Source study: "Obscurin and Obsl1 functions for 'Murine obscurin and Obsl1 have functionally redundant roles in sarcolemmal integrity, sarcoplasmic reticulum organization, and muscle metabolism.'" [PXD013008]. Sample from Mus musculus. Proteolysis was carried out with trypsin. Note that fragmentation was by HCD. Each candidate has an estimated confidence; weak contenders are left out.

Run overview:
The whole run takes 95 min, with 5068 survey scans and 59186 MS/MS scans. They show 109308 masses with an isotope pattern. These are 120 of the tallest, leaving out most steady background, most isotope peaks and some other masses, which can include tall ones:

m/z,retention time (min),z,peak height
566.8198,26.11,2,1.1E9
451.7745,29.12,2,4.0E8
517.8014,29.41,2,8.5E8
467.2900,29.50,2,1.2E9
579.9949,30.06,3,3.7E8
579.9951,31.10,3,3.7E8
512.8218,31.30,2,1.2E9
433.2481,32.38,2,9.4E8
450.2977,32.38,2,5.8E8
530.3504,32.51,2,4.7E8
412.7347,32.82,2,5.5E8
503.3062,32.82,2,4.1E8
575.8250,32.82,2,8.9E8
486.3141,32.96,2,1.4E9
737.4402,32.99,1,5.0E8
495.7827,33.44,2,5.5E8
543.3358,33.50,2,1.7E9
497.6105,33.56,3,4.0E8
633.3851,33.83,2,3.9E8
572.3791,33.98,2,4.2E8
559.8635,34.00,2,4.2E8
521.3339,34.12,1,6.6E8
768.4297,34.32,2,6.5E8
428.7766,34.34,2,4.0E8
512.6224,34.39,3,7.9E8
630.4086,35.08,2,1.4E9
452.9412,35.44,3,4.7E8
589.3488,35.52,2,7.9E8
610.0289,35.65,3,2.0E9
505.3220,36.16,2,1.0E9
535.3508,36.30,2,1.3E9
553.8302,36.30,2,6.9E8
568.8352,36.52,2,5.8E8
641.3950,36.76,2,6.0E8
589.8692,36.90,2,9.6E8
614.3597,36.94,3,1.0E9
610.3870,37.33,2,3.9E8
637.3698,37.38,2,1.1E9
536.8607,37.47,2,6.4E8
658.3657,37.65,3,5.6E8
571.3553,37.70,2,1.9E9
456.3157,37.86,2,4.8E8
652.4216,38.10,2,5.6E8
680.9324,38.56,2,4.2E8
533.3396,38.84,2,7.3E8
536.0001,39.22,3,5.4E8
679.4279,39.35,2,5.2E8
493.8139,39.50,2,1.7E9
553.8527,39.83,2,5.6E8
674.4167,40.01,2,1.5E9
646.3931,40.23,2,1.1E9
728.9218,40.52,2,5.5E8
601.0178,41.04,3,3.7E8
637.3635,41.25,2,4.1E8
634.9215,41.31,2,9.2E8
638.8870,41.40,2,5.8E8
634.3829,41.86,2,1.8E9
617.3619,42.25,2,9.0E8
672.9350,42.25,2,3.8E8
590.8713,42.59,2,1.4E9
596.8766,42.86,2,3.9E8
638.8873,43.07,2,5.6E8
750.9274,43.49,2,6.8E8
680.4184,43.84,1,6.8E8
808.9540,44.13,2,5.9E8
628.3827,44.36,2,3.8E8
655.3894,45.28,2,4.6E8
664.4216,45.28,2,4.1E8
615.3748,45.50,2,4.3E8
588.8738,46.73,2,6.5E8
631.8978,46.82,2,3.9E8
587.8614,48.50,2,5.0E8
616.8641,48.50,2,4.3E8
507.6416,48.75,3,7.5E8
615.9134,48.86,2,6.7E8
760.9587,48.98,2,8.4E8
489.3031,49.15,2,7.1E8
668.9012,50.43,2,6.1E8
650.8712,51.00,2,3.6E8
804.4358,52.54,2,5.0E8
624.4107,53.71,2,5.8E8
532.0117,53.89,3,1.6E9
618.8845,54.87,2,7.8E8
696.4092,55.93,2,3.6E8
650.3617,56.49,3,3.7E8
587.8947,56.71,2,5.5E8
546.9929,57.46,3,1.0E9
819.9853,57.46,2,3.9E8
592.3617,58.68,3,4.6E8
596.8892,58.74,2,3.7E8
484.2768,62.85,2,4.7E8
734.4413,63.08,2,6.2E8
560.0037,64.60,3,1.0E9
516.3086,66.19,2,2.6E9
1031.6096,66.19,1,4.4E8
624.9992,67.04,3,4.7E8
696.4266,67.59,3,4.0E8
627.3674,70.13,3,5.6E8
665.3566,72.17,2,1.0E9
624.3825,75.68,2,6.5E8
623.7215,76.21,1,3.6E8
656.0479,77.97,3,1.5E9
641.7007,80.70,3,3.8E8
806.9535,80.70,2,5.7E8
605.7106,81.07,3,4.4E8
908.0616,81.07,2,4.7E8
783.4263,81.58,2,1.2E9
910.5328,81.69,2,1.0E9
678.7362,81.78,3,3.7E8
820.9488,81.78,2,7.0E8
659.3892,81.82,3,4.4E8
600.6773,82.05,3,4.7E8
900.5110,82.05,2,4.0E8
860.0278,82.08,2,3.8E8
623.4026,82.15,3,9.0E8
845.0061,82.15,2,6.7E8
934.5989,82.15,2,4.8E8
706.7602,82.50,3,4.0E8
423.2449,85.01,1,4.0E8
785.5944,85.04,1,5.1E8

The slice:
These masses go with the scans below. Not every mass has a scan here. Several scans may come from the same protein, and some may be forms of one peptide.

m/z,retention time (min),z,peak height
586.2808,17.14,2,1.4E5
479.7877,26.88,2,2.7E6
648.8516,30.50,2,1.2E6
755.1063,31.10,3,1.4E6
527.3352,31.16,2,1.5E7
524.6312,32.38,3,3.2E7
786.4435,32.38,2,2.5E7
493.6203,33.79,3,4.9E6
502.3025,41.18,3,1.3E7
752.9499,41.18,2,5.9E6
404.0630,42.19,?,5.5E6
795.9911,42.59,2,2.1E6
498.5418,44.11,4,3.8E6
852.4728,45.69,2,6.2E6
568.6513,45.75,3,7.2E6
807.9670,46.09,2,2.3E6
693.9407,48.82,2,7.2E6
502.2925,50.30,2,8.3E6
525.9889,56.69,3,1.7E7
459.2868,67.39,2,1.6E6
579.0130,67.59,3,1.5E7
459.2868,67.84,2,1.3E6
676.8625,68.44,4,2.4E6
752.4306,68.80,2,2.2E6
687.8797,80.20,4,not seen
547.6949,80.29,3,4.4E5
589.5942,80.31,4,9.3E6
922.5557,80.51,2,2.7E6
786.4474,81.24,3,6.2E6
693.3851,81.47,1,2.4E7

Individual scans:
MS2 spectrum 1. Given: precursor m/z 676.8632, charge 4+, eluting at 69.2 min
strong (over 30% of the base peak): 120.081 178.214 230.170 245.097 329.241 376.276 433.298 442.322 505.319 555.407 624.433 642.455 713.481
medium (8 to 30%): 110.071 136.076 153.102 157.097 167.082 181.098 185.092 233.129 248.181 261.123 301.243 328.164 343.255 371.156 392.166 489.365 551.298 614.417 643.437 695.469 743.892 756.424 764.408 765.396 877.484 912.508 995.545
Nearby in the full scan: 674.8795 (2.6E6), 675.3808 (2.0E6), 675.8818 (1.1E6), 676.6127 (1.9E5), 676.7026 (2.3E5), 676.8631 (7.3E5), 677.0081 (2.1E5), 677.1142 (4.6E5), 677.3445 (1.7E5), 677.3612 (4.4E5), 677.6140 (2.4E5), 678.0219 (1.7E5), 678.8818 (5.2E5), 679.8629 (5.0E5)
Candidates: unidentified

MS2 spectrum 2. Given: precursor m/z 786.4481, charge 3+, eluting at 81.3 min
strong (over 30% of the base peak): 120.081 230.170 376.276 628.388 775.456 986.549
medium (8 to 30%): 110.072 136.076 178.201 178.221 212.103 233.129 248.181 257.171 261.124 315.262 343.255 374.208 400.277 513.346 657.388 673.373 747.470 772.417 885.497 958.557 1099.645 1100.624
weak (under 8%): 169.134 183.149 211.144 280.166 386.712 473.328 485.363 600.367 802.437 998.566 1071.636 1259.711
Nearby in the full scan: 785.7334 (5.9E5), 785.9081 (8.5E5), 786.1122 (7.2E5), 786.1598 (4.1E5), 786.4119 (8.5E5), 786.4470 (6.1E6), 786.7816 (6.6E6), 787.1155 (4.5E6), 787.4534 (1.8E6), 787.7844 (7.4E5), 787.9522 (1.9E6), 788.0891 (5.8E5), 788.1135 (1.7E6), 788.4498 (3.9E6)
Candidates:
1. (tmt)-LGLDFPNLPYLIDGSHK(tmt): 99%
Assigned peaks:
imm H: 110.072
imm F: 120.081
imm Y: 136.076
LP-CO internal: 183.149
LP internal: 211.144
PN internal: 212.103
cleaved tag: 230.170
PY-CO internal: 233.129
y_2(2+): 257.171
PY internal: 261.124
a_1: 315.262
b_1: 343.255
LPY internal: 374.208
y_1: 376.276
y_5(2+): 386.712
b_2: 400.277
a_3: 485.363
y_3: 600.367
b_4: 628.388
y_4: 657.388
y_5: 772.417
b_5: 775.456
y_6: 885.497
a_7: 958.557
b_7: 986.549
a_8: 1071.636
b_8: 1099.645

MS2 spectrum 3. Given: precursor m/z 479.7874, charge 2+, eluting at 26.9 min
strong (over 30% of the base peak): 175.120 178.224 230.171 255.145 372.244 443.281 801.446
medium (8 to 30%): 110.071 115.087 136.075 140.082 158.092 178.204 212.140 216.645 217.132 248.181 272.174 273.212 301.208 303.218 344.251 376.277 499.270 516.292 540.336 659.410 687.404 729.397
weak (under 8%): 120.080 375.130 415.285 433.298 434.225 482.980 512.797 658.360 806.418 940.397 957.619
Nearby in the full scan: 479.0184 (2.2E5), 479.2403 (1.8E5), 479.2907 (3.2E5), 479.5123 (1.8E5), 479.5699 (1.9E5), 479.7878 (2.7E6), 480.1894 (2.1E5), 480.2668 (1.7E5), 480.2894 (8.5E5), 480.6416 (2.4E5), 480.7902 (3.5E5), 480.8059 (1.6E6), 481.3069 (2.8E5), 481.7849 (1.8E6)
Candidates:
1. (tmt)-AAAPFPR: 99%
Assigned peaks:
imm F: 120.080
y_1-NH3: 158.092
y_1: 175.120
cleaved tag: 230.171
y_2-NH3: 255.145
y_2: 272.174
a_1: 273.212
b_1: 301.208
a_2: 344.251
b_2: 372.244
a_3: 415.285
b_3: 443.281
y_4-NH3: 499.270
y_4: 516.292
b_4: 540.336
y_6: 658.360
a_5: 659.410
b_5: 687.404

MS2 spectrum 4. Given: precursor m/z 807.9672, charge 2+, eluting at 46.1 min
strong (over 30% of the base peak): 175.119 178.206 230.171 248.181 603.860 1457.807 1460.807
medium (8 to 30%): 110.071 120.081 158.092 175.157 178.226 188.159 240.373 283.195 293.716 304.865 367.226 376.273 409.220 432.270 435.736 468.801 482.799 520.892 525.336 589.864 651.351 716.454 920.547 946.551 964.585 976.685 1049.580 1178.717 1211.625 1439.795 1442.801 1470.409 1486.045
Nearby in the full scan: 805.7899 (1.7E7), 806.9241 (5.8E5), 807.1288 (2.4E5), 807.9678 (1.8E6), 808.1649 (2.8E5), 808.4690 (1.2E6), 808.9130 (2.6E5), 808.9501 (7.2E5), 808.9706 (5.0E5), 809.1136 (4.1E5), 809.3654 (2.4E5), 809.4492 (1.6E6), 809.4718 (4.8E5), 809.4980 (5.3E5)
Candidates: unidentified

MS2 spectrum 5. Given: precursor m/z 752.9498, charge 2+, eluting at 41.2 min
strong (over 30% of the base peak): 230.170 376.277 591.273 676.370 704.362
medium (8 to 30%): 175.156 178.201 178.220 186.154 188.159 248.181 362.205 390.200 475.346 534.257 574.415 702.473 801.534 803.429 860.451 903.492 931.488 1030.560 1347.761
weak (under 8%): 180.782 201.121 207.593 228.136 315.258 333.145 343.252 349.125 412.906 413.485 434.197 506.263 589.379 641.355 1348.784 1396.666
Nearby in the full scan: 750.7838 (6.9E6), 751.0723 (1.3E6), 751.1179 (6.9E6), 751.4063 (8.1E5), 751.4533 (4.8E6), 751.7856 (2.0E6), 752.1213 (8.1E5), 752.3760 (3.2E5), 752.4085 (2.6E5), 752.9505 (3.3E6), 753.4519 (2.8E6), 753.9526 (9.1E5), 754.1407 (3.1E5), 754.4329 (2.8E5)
Candidates:
1. (tmt)-C(cam)GSGIVGAVVK(tmt): 99%
Assigned peaks:
VGA internal: 228.136
cleaved tag: 230.170
a_1: 362.205
y_1: 376.277
b_1: 390.200
y_2: 475.346
a_3: 506.263
b_3: 534.257
y_3: 574.415
b_4: 591.273
a_5: 676.370
y_5: 702.473
b_5: 704.362
y_6: 801.534
b_6: 803.429
b_7: 860.451
a_8: 903.492
b_8: 931.488
b_9: 1030.560

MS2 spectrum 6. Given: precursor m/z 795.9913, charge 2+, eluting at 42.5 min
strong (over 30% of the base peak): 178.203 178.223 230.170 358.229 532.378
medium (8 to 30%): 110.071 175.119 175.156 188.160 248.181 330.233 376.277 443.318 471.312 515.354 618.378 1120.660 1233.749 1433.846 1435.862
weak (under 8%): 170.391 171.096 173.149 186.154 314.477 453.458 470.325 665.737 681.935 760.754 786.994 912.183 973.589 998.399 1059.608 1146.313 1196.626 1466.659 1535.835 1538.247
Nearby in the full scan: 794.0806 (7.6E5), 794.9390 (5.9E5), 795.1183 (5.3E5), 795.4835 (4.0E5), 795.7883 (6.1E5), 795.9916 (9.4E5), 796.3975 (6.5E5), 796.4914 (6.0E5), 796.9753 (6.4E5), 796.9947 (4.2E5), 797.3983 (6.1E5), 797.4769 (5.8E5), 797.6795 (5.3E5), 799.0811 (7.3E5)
Candidates:
1. (tmt)-QIFLGGVDK(tmt)R: 99%
Assigned peaks:
y_1: 175.119
cleaved tag: 230.170
a_1: 330.233
b_1: 358.229
a_2: 443.318
b_2: 471.312
y_2-NH3: 515.354
y_2: 532.378
b_3: 618.378
precursor-H2O(2+): 786.994
y_7: 973.589
b_8: 1059.608
y_8: 1120.660
y_9: 1233.749

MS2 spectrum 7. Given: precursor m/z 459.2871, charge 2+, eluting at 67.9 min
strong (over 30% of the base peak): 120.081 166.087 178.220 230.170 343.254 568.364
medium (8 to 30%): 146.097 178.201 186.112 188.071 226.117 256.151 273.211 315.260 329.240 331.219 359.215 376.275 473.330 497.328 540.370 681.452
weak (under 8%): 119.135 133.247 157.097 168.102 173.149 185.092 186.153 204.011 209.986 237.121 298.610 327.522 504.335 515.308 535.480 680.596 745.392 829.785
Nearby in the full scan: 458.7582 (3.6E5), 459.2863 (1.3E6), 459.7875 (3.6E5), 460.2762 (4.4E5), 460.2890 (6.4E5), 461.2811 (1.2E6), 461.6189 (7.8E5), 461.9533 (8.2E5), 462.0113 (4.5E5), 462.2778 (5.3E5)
Candidates:
1. (tmt)-LPGALAF: 95%
Assigned peaks:
imm F: 120.081
y_1: 166.087
PGA internal: 226.117
cleaved tag: 230.170
y_2: 237.121
a_1: 315.260
b_1: 343.254
b_3: 497.328
a_4: 540.370
b_4: 568.364
b_5: 681.452

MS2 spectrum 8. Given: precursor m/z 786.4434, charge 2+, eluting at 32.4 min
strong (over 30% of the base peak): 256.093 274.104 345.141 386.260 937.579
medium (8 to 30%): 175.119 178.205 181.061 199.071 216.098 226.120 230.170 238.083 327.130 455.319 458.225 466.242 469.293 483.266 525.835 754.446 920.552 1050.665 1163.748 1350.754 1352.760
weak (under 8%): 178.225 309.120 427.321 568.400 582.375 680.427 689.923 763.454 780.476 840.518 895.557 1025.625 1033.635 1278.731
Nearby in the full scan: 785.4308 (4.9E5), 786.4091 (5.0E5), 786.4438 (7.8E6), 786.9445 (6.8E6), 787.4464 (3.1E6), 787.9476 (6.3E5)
Candidates:
1. (ac)-SSGALLPK(tmt)PQM(ox)R: 90%
Assigned peaks:
y_1: 175.119
b_2-H2O: 199.071
SGA internal: 216.098
cleaved tag: 230.170
b_3-H2O: 256.093
b_3: 274.104
b_4-H2O: 327.130
b_4: 345.141
b_5: 458.225
y_4-CH4SO: 483.266
LPK(tmt) internal: 568.400
PK(tmt)PQ internal: 680.427
precursor-CH4SO(2+): 754.446
y_6-CH4SO: 937.579
b_8: 1025.625
y_7-CH4SO: 1050.665
y_8-CH4SO: 1163.748

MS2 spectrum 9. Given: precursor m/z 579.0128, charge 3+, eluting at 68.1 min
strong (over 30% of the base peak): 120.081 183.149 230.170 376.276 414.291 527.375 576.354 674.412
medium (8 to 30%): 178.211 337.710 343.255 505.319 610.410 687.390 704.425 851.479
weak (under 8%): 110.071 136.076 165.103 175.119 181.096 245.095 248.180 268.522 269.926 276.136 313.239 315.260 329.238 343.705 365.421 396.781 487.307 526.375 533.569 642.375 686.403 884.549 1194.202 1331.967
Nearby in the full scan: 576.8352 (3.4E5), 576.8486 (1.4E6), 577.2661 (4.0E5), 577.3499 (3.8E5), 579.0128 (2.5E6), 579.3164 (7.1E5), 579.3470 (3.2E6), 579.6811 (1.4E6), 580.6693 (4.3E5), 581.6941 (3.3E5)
Candidates:
1. (tmt)-IALM(ox)PLFQAEK(tmt): 99%
Assigned peaks:
imm F: 120.081
cleaved tag: 230.170
M(ox)P internal: 245.095
FQ internal: 276.136
a_1: 315.260
b_1: 343.255
y_4-H2O(2+): 343.705
y_1: 376.276
b_2: 414.291
y_2-H2O: 487.307
y_2: 505.319
b_3: 527.375
y_3: 576.354
b_4-CH4SO: 610.410
b_4: 674.412
y_4-H2O: 686.403
y_4-NH3: 687.390
y_5: 851.479
b_6: 884.549

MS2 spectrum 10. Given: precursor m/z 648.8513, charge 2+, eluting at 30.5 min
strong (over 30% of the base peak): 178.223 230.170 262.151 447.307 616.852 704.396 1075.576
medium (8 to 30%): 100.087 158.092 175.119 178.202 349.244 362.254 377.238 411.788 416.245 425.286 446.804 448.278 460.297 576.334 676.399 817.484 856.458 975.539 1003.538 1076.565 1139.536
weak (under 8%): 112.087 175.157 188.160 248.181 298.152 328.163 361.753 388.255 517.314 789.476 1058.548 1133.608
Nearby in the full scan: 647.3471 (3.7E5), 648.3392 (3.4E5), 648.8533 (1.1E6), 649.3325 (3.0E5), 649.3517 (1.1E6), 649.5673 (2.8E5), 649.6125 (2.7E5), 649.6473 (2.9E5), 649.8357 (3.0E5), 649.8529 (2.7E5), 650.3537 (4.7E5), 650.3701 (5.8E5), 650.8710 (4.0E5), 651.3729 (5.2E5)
Candidates:
1. (tmt)-FAQQITGM(ox)R: 99%
Assigned peaks:
imm R-NH3: 112.087
y_1-NH3: 158.092
y_1: 175.119
cleaved tag: 230.170
AQQ internal: 328.163
a_1: 349.244
b_1: 377.238
b_2: 448.278
b_3: 576.334
precursor-CH4SO(2+): 616.852
a_4: 676.399
b_4: 704.396
b_5: 817.484
b_7: 975.539

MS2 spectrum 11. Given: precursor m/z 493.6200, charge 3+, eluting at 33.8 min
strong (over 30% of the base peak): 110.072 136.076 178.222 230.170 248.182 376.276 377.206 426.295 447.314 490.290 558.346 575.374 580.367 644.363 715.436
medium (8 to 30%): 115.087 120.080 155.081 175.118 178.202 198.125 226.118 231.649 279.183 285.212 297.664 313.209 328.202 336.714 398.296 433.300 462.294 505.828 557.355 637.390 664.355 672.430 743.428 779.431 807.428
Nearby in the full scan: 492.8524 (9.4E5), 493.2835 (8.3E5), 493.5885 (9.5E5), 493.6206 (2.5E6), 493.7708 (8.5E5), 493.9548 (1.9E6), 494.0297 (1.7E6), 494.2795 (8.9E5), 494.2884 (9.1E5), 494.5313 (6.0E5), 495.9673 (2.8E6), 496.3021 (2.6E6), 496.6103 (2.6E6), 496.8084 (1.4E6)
Candidates:
1. (tmt)-M(ox)IPGYPQAK(tmt): 99%
Assigned peaks:
imm Y: 136.076
PG internal: 155.081
PQ-CO internal: 198.125
PQ internal: 226.118
cleaved tag: 230.170
y_4-NH3(2+): 328.202
y_4(2+): 336.714
y_1: 376.276
b_1: 377.206
b_2-CH4SO: 426.295
y_2: 447.314
a_2: 462.294
b_2: 490.290
y_3-NH3: 558.346
y_3: 575.374
b_4-CH4SO: 580.367
b_4: 644.363
y_4: 672.430
b_5-CH4SO: 743.428
a_5: 779.431
b_5: 807.428

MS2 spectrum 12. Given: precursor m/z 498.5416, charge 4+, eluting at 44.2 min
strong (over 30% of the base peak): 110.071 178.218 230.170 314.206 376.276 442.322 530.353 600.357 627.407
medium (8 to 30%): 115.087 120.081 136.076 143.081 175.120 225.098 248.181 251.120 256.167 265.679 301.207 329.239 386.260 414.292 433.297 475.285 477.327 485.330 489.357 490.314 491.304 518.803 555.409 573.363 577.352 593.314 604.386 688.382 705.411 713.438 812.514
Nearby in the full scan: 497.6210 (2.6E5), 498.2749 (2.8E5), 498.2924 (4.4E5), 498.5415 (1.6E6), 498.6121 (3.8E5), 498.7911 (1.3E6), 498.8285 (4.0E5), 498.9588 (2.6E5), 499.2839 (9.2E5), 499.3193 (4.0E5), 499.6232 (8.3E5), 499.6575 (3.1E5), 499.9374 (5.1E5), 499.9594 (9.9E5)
Candidates:
1. (tmt)-ALADLVHSHIQSNK(tmt): 99%
Assigned peaks:
imm H: 110.071
cleaved tag: 230.170
b_1: 301.207
y_1: 376.276
b_2: 414.292
b_7(2+): 475.285
b_3: 485.330
y_2: 490.314
b_8(2+): 518.803
y_3: 577.352
b_4: 600.357
y_4-NH3: 688.382
y_4: 705.411
b_5: 713.438
b_6: 812.514

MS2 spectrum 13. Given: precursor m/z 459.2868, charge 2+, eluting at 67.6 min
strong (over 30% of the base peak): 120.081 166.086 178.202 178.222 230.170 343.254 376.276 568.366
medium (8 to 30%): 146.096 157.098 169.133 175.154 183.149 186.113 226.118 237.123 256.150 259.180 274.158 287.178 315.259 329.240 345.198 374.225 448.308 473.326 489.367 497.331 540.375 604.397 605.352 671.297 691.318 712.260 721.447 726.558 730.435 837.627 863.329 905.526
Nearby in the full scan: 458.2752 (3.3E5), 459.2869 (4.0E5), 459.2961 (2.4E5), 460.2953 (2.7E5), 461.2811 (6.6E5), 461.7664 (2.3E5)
Same precursor as scan 7 and at about the same time. Recurring here: scan 7's b_1, b_3, b_4, y_1 and y_2.
Candidates:
1. (tmt)-LPGALAF: 95%
Assigned peaks:
imm F: 120.081
y_1: 166.086
PGA internal: 226.118
cleaved tag: 230.170
y_2: 237.123
a_1: 315.259
b_1: 343.254
b_3: 497.331
b_4: 568.366

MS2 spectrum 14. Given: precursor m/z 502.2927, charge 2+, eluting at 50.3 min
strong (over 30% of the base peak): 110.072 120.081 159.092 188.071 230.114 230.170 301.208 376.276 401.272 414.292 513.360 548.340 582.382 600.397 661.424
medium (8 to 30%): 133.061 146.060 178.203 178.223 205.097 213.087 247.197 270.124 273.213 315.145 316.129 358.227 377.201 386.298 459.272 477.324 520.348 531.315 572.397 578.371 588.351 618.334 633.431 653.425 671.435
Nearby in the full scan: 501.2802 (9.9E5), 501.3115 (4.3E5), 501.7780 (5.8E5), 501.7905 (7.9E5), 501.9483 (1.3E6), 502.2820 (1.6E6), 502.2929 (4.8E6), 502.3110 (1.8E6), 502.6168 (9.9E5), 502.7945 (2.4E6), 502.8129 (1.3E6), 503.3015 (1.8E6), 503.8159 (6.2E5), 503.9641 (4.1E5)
Candidates:
1. (tmt)-ALVSAQW: 99%
Assigned peaks:
imm W: 159.092
y_1: 205.097
cleaved tag: 230.170
a_1: 273.213
b_1: 301.208
y_2-H2O: 315.145
y_2-NH3: 316.129
a_2: 386.298
b_2: 414.292
b_3: 513.360
a_4: 572.397
b_4-H2O: 582.382
b_4: 600.397
b_5-H2O: 653.425
b_5: 671.435

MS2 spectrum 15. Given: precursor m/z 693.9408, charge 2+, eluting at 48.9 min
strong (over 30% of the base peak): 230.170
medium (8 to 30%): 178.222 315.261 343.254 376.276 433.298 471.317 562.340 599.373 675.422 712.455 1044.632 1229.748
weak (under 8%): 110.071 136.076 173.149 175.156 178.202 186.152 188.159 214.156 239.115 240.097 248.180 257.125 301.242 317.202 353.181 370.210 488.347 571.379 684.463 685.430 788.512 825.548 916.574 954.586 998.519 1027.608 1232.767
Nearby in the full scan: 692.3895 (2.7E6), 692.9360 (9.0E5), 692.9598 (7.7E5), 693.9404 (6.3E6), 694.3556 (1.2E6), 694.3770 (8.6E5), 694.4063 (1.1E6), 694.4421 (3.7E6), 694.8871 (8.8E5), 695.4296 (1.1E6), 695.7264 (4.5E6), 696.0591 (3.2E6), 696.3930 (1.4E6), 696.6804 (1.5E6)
Candidates:
1. (tmt)-IQQIIEGK(tmt): 99%
Assigned peaks:
cleaved tag: 230.170
QQ internal: 257.125
a_1: 315.261
b_1: 343.254
QQI internal: 370.210
y_1: 376.276
y_2: 433.298
b_2: 471.317
y_3: 562.340
a_3: 571.379
b_3: 599.373
y_4: 675.422
a_4: 684.463
precursor-NH3(2+): 685.430
b_4: 712.455
y_5: 788.512
b_5: 825.548
y_6: 916.574
b_6: 954.586
y_7-NH3: 1027.608
y_7: 1044.632

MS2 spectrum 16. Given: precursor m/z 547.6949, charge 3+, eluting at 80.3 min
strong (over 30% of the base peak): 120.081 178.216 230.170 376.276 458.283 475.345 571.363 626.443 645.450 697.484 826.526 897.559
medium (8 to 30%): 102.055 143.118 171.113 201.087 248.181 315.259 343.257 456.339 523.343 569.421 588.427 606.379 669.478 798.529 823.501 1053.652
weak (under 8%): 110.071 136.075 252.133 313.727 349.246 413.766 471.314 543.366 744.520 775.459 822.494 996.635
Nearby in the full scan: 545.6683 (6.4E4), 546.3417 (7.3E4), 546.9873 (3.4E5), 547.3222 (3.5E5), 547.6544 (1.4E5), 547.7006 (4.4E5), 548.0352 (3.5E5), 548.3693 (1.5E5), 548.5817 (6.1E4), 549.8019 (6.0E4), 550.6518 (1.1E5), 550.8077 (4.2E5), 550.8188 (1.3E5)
Candidates:
1. (tmt)-LLLGAEAVGLVK(tmt): 99%
Assigned peaks:
imm E: 102.055
LG-CO internal: 143.118
LG internal: 171.113
AE internal: 201.087
cleaved tag: 230.170
a_1: 315.259
b_1: 343.257
y_1: 376.276
b_2: 456.339
y_2: 475.345
b_3: 569.421
y_3: 588.427
b_4: 626.443
y_4: 645.450
b_5: 697.484
y_5: 744.520
y_6-NH3: 798.529
b_6: 826.526
b_7: 897.559
b_8: 996.635
b_9: 1053.652

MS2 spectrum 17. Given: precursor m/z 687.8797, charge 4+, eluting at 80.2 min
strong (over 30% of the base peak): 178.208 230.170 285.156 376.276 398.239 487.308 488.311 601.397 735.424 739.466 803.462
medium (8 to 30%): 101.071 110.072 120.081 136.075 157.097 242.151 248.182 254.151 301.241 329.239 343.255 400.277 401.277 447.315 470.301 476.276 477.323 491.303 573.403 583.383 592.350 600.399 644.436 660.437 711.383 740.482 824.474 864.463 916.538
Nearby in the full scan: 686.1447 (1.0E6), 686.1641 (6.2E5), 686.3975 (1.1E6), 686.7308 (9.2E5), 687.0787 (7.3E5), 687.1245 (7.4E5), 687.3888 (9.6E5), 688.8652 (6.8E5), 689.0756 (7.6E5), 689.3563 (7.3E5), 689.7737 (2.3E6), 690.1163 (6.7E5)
Candidates:
1. (tmt)-M(ox)VLVDLPGVINTVTSGM(ox)APDTK(tmt): 90%
Assigned peaks:
cleaved tag: 230.170
y_1: 376.276
b_2: 476.276
y_2: 477.323
y_3: 592.350
b_5: 803.462
b_6: 916.538

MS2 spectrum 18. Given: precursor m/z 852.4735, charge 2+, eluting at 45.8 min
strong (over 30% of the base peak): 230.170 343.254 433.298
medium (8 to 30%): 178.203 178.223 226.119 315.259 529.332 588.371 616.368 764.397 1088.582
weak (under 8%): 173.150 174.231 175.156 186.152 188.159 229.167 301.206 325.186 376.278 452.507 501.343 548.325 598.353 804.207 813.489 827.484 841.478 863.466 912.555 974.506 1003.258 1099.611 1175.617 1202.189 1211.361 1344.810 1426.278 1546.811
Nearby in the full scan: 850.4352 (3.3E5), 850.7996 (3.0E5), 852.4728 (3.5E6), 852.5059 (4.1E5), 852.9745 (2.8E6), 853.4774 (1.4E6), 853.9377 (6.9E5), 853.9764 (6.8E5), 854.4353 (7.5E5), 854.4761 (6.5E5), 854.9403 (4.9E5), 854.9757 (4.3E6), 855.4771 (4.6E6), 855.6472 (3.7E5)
Candidates:
1. (tmt)-LWSPQVSEDGK(tmt): 99%
Assigned peaks:
PQ internal: 226.119
cleaved tag: 230.170
a_1: 315.259
PQV internal: 325.186
b_1: 343.254
y_1: 376.278
y_2: 433.298
a_2: 501.343
b_2: 529.332
y_3: 548.325
a_3: 588.371
b_3-H2O: 598.353
b_3: 616.368
y_5: 764.397
b_5: 841.478
y_6: 863.466
y_7-NH3: 974.506
y_8: 1088.582
y_9: 1175.617

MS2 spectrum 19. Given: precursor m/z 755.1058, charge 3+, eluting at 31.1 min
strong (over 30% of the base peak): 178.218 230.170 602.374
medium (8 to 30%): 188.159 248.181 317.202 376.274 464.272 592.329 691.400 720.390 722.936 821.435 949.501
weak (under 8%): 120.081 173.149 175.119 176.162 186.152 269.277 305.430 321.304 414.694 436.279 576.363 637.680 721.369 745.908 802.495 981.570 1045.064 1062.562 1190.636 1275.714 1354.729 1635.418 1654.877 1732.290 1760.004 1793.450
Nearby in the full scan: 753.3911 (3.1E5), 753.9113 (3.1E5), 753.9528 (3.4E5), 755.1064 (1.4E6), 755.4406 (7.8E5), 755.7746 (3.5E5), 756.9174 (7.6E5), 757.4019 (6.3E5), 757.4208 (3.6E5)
Candidates:
1. (tmt)-SFQQTQIQNK(tmt)PEK(tmt): 99%
Assigned peaks:
imm F: 120.081
cleaved tag: 230.170
b_1: 317.202
y_1: 376.274
a_2: 436.279
b_2: 464.272
b_3: 592.329
y_3: 602.374
b_4: 720.390
b_5: 821.435
b_6: 949.501
b_8: 1190.636

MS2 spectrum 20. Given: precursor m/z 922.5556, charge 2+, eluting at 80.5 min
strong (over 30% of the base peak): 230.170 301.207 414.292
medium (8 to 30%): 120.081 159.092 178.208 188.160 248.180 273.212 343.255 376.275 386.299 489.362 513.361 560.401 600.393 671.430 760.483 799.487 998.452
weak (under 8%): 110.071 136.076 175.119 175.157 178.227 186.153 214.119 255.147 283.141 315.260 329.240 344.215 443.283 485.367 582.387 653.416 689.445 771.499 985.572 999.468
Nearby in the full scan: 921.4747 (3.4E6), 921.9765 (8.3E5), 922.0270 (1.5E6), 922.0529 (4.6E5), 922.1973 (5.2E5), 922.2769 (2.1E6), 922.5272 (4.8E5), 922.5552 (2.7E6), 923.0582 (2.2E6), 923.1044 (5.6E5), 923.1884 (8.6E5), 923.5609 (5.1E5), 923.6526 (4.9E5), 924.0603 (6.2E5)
Against scan 14, the neutral mass is about 840.53 Da heavier. The peaks in common include that scan's b_1, b_2, b_3, b_4 and b_5.
Candidates:
1. (tmt)-ALVSAQWVAEALK(tmt): 99%
Assigned peaks:
imm W: 159.092
cleaved tag: 230.170
a_1: 273.212
b_1: 301.207
y_1: 376.275
a_2: 386.299
b_2: 414.292
a_3: 485.367
y_2: 489.362
b_3: 513.361
y_3: 560.401
b_4-H2O: 582.387
b_4: 600.393
b_5-H2O: 653.416
b_5: 671.430
y_4: 689.445
y_5: 760.483
a_6: 771.499
b_6: 799.487
b_7: 985.572

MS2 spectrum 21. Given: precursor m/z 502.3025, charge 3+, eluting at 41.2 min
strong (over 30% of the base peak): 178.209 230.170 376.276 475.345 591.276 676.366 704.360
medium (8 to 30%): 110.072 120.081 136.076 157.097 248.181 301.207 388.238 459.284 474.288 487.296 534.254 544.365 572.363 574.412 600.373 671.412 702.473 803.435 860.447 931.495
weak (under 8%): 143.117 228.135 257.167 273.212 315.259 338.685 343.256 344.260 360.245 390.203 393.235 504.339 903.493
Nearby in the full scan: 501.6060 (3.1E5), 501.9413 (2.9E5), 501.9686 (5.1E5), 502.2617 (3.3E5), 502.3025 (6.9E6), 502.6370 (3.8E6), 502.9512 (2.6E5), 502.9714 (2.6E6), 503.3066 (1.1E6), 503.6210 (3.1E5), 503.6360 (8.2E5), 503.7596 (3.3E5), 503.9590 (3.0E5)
Same neutral mass as scan 5, at another charge and at about the same time. Shared peaks include that scan's b_5, b_6, b_7, b_8, y_1, y_2, y_3 and y_5.
Candidates:
1. (tmt)-C(cam)GSGIVGAVVK(tmt): 99%
Assigned peaks:
VG internal: 157.097
VGA internal: 228.135
cleaved tag: 230.170
y_1: 376.276
b_1: 390.203
y_2: 475.345
b_3: 534.254
y_3: 574.412
b_4: 591.276
a_5: 676.366
y_5: 702.473
b_5: 704.360
b_6: 803.435
b_7: 860.447
a_8: 903.493
b_8: 931.495

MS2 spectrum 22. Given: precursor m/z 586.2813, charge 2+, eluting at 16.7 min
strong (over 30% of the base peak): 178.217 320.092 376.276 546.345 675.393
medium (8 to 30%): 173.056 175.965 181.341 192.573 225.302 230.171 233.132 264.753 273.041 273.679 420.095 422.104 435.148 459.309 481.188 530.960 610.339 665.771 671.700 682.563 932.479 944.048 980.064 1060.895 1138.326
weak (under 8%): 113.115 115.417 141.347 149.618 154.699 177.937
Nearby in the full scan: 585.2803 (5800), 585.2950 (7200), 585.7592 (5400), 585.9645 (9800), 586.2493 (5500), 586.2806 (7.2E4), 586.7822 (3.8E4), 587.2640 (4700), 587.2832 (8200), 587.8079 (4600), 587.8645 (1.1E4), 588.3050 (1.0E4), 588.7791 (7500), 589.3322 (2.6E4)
Candidates: no peptide assigned

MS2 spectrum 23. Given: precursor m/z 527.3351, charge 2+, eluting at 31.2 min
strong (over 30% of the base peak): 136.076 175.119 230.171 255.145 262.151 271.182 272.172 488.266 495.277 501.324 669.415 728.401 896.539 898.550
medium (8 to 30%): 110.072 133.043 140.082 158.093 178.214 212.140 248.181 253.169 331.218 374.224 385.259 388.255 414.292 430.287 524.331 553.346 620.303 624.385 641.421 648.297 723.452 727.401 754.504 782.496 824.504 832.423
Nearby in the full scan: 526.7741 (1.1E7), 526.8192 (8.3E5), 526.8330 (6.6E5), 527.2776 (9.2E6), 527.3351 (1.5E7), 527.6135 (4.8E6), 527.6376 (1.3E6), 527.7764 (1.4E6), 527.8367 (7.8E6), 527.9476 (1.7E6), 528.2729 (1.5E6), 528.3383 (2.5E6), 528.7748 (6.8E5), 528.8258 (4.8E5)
Candidates:
1. (tmt)-TVAPALPR: 99%
Assigned peaks:
y_1-NH3: 158.093
y_1: 175.119
cleaved tag: 230.171
y_2-NH3: 255.145
y_2: 272.172
b_1: 331.218
y_3: 385.259
b_2: 430.287
b_3: 501.324
y_5: 553.346
y_6: 624.385
a_5: 641.421
b_5: 669.415
y_7: 723.452
a_6: 754.504
b_6: 782.496

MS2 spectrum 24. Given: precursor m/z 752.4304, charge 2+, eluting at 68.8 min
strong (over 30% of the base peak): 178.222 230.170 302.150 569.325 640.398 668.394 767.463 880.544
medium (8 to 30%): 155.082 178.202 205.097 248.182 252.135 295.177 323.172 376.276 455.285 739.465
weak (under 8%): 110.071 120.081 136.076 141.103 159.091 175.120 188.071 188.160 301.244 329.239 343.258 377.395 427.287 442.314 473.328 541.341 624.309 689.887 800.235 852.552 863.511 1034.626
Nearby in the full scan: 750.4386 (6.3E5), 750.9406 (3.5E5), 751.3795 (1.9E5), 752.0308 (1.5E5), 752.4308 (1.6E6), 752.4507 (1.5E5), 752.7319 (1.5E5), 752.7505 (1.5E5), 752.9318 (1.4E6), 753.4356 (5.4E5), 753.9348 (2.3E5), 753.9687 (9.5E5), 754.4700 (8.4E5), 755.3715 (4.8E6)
Candidates:
1. (tmt)-PQNVVLPGPAPW: 99%
Assigned peaks:
PG internal: 155.082
imm W: 159.091
y_1: 205.097
cleaved tag: 230.170
PGP internal: 252.135
y_2: 302.150
PGPA internal: 323.172
a_2: 427.287
b_2: 455.285
b_3: 569.325
y_6: 624.309
a_4: 640.398
b_4: 668.394
a_5: 739.465
b_5: 767.463
a_6: 852.552
b_6-NH3: 863.511
b_6: 880.544
b_8: 1034.626

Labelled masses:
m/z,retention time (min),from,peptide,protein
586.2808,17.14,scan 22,unassigned,-
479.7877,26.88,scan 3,(tmt)-AAAPFPR,Prob1
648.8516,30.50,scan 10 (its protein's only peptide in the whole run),(tmt)-FAQQITGM(ox)R,Rab12 (rests on one peptide)
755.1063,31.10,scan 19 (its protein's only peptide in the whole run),(tmt)-SFQQTQIQNK(tmt)PEK(tmt),Ppp2r3a (rests on one peptide)
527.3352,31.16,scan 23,(tmt)-TVAPALPR,Lnpk
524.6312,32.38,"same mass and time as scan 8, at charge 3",(ac)-SSGALLPK(tmt)PQM(ox)R,Cox6c
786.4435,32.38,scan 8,(ac)-SSGALLPK(tmt)PQM(ox)R,Cox6c
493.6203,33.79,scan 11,(tmt)-M(ox)IPGYPQAK(tmt),Ano10
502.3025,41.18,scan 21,(tmt)-C(cam)GSGIVGAVVK(tmt),Pdlim3
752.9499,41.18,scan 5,(tmt)-C(cam)GSGIVGAVVK(tmt),Pdlim3
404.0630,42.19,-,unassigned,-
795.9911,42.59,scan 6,(tmt)-QIFLGGVDK(tmt)R,Slc25a5
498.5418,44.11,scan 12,(tmt)-ALADLVHSHIQSNK(tmt),Fech
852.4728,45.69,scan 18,(tmt)-LWSPQVSEDGK(tmt),Pdlim3
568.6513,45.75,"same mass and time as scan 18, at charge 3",(tmt)-LWSPQVSEDGK(tmt),Pdlim3
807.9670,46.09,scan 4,unassigned,-
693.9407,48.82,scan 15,(tmt)-IQQIIEGK(tmt),Opa1
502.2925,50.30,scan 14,(tmt)-ALVSAQW,Mpst
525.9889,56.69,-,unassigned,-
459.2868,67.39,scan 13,(tmt)-LPGALAF,Prob1
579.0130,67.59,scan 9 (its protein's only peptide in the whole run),(tmt)-IALM(ox)PLFQAEK(tmt),Ndufa13 (rests on one peptide)
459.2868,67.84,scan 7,(tmt)-LPGALAF,Prob1
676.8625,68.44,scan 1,unassigned,-
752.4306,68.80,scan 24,(tmt)-PQNVVLPGPAPW,Pdlim3
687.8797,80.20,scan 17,(tmt)-M(ox)VLVDLPGVINTVTSGM(ox)APDTK(tmt),Opa1
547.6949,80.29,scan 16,(tmt)-LLLGAEAVGLVK(tmt),Ano10
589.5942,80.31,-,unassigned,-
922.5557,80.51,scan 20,(tmt)-ALVSAQWVAEALK(tmt),Mpst
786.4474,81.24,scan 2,(tmt)-LGLDFPNLPYLIDGSHK(tmt),Gstm1 (or a close relative)
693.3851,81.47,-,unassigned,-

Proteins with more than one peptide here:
- Scans 3, 7 and 13: 2 peptides of Proline rich basic protein 1 (Prob1, A0A087WR45). These scans cover residues 730-736 and 839-845 of its 1010 residues.
- Scans 5, 18, 21 and 24: 3 peptides of PDZ and LIM domain protein 3 (Pdlim3, O70209). These scans cover residues 2-13, 87-97 and 249-259 of its 316 residues.
- Scans 11 and 16: 2 peptides of Anoctamin-10 (Ano10, Q8BH79). These scans cover residues 79-90 and 142-150 of its 659 residues.
- Scans 14 and 20: 2 peptides of 3-mercaptopyruvate sulfurtransferase (Mpst, Q99J99). These scans cover residues 9-21 of its 297 residues.
- Scans 15 and 17: 2 peptides of Dynamin-like GTPase OPA1, mitochondrial (Opa1, P58281). These scans cover residues 394-415 and 482-489 of its 960 residues.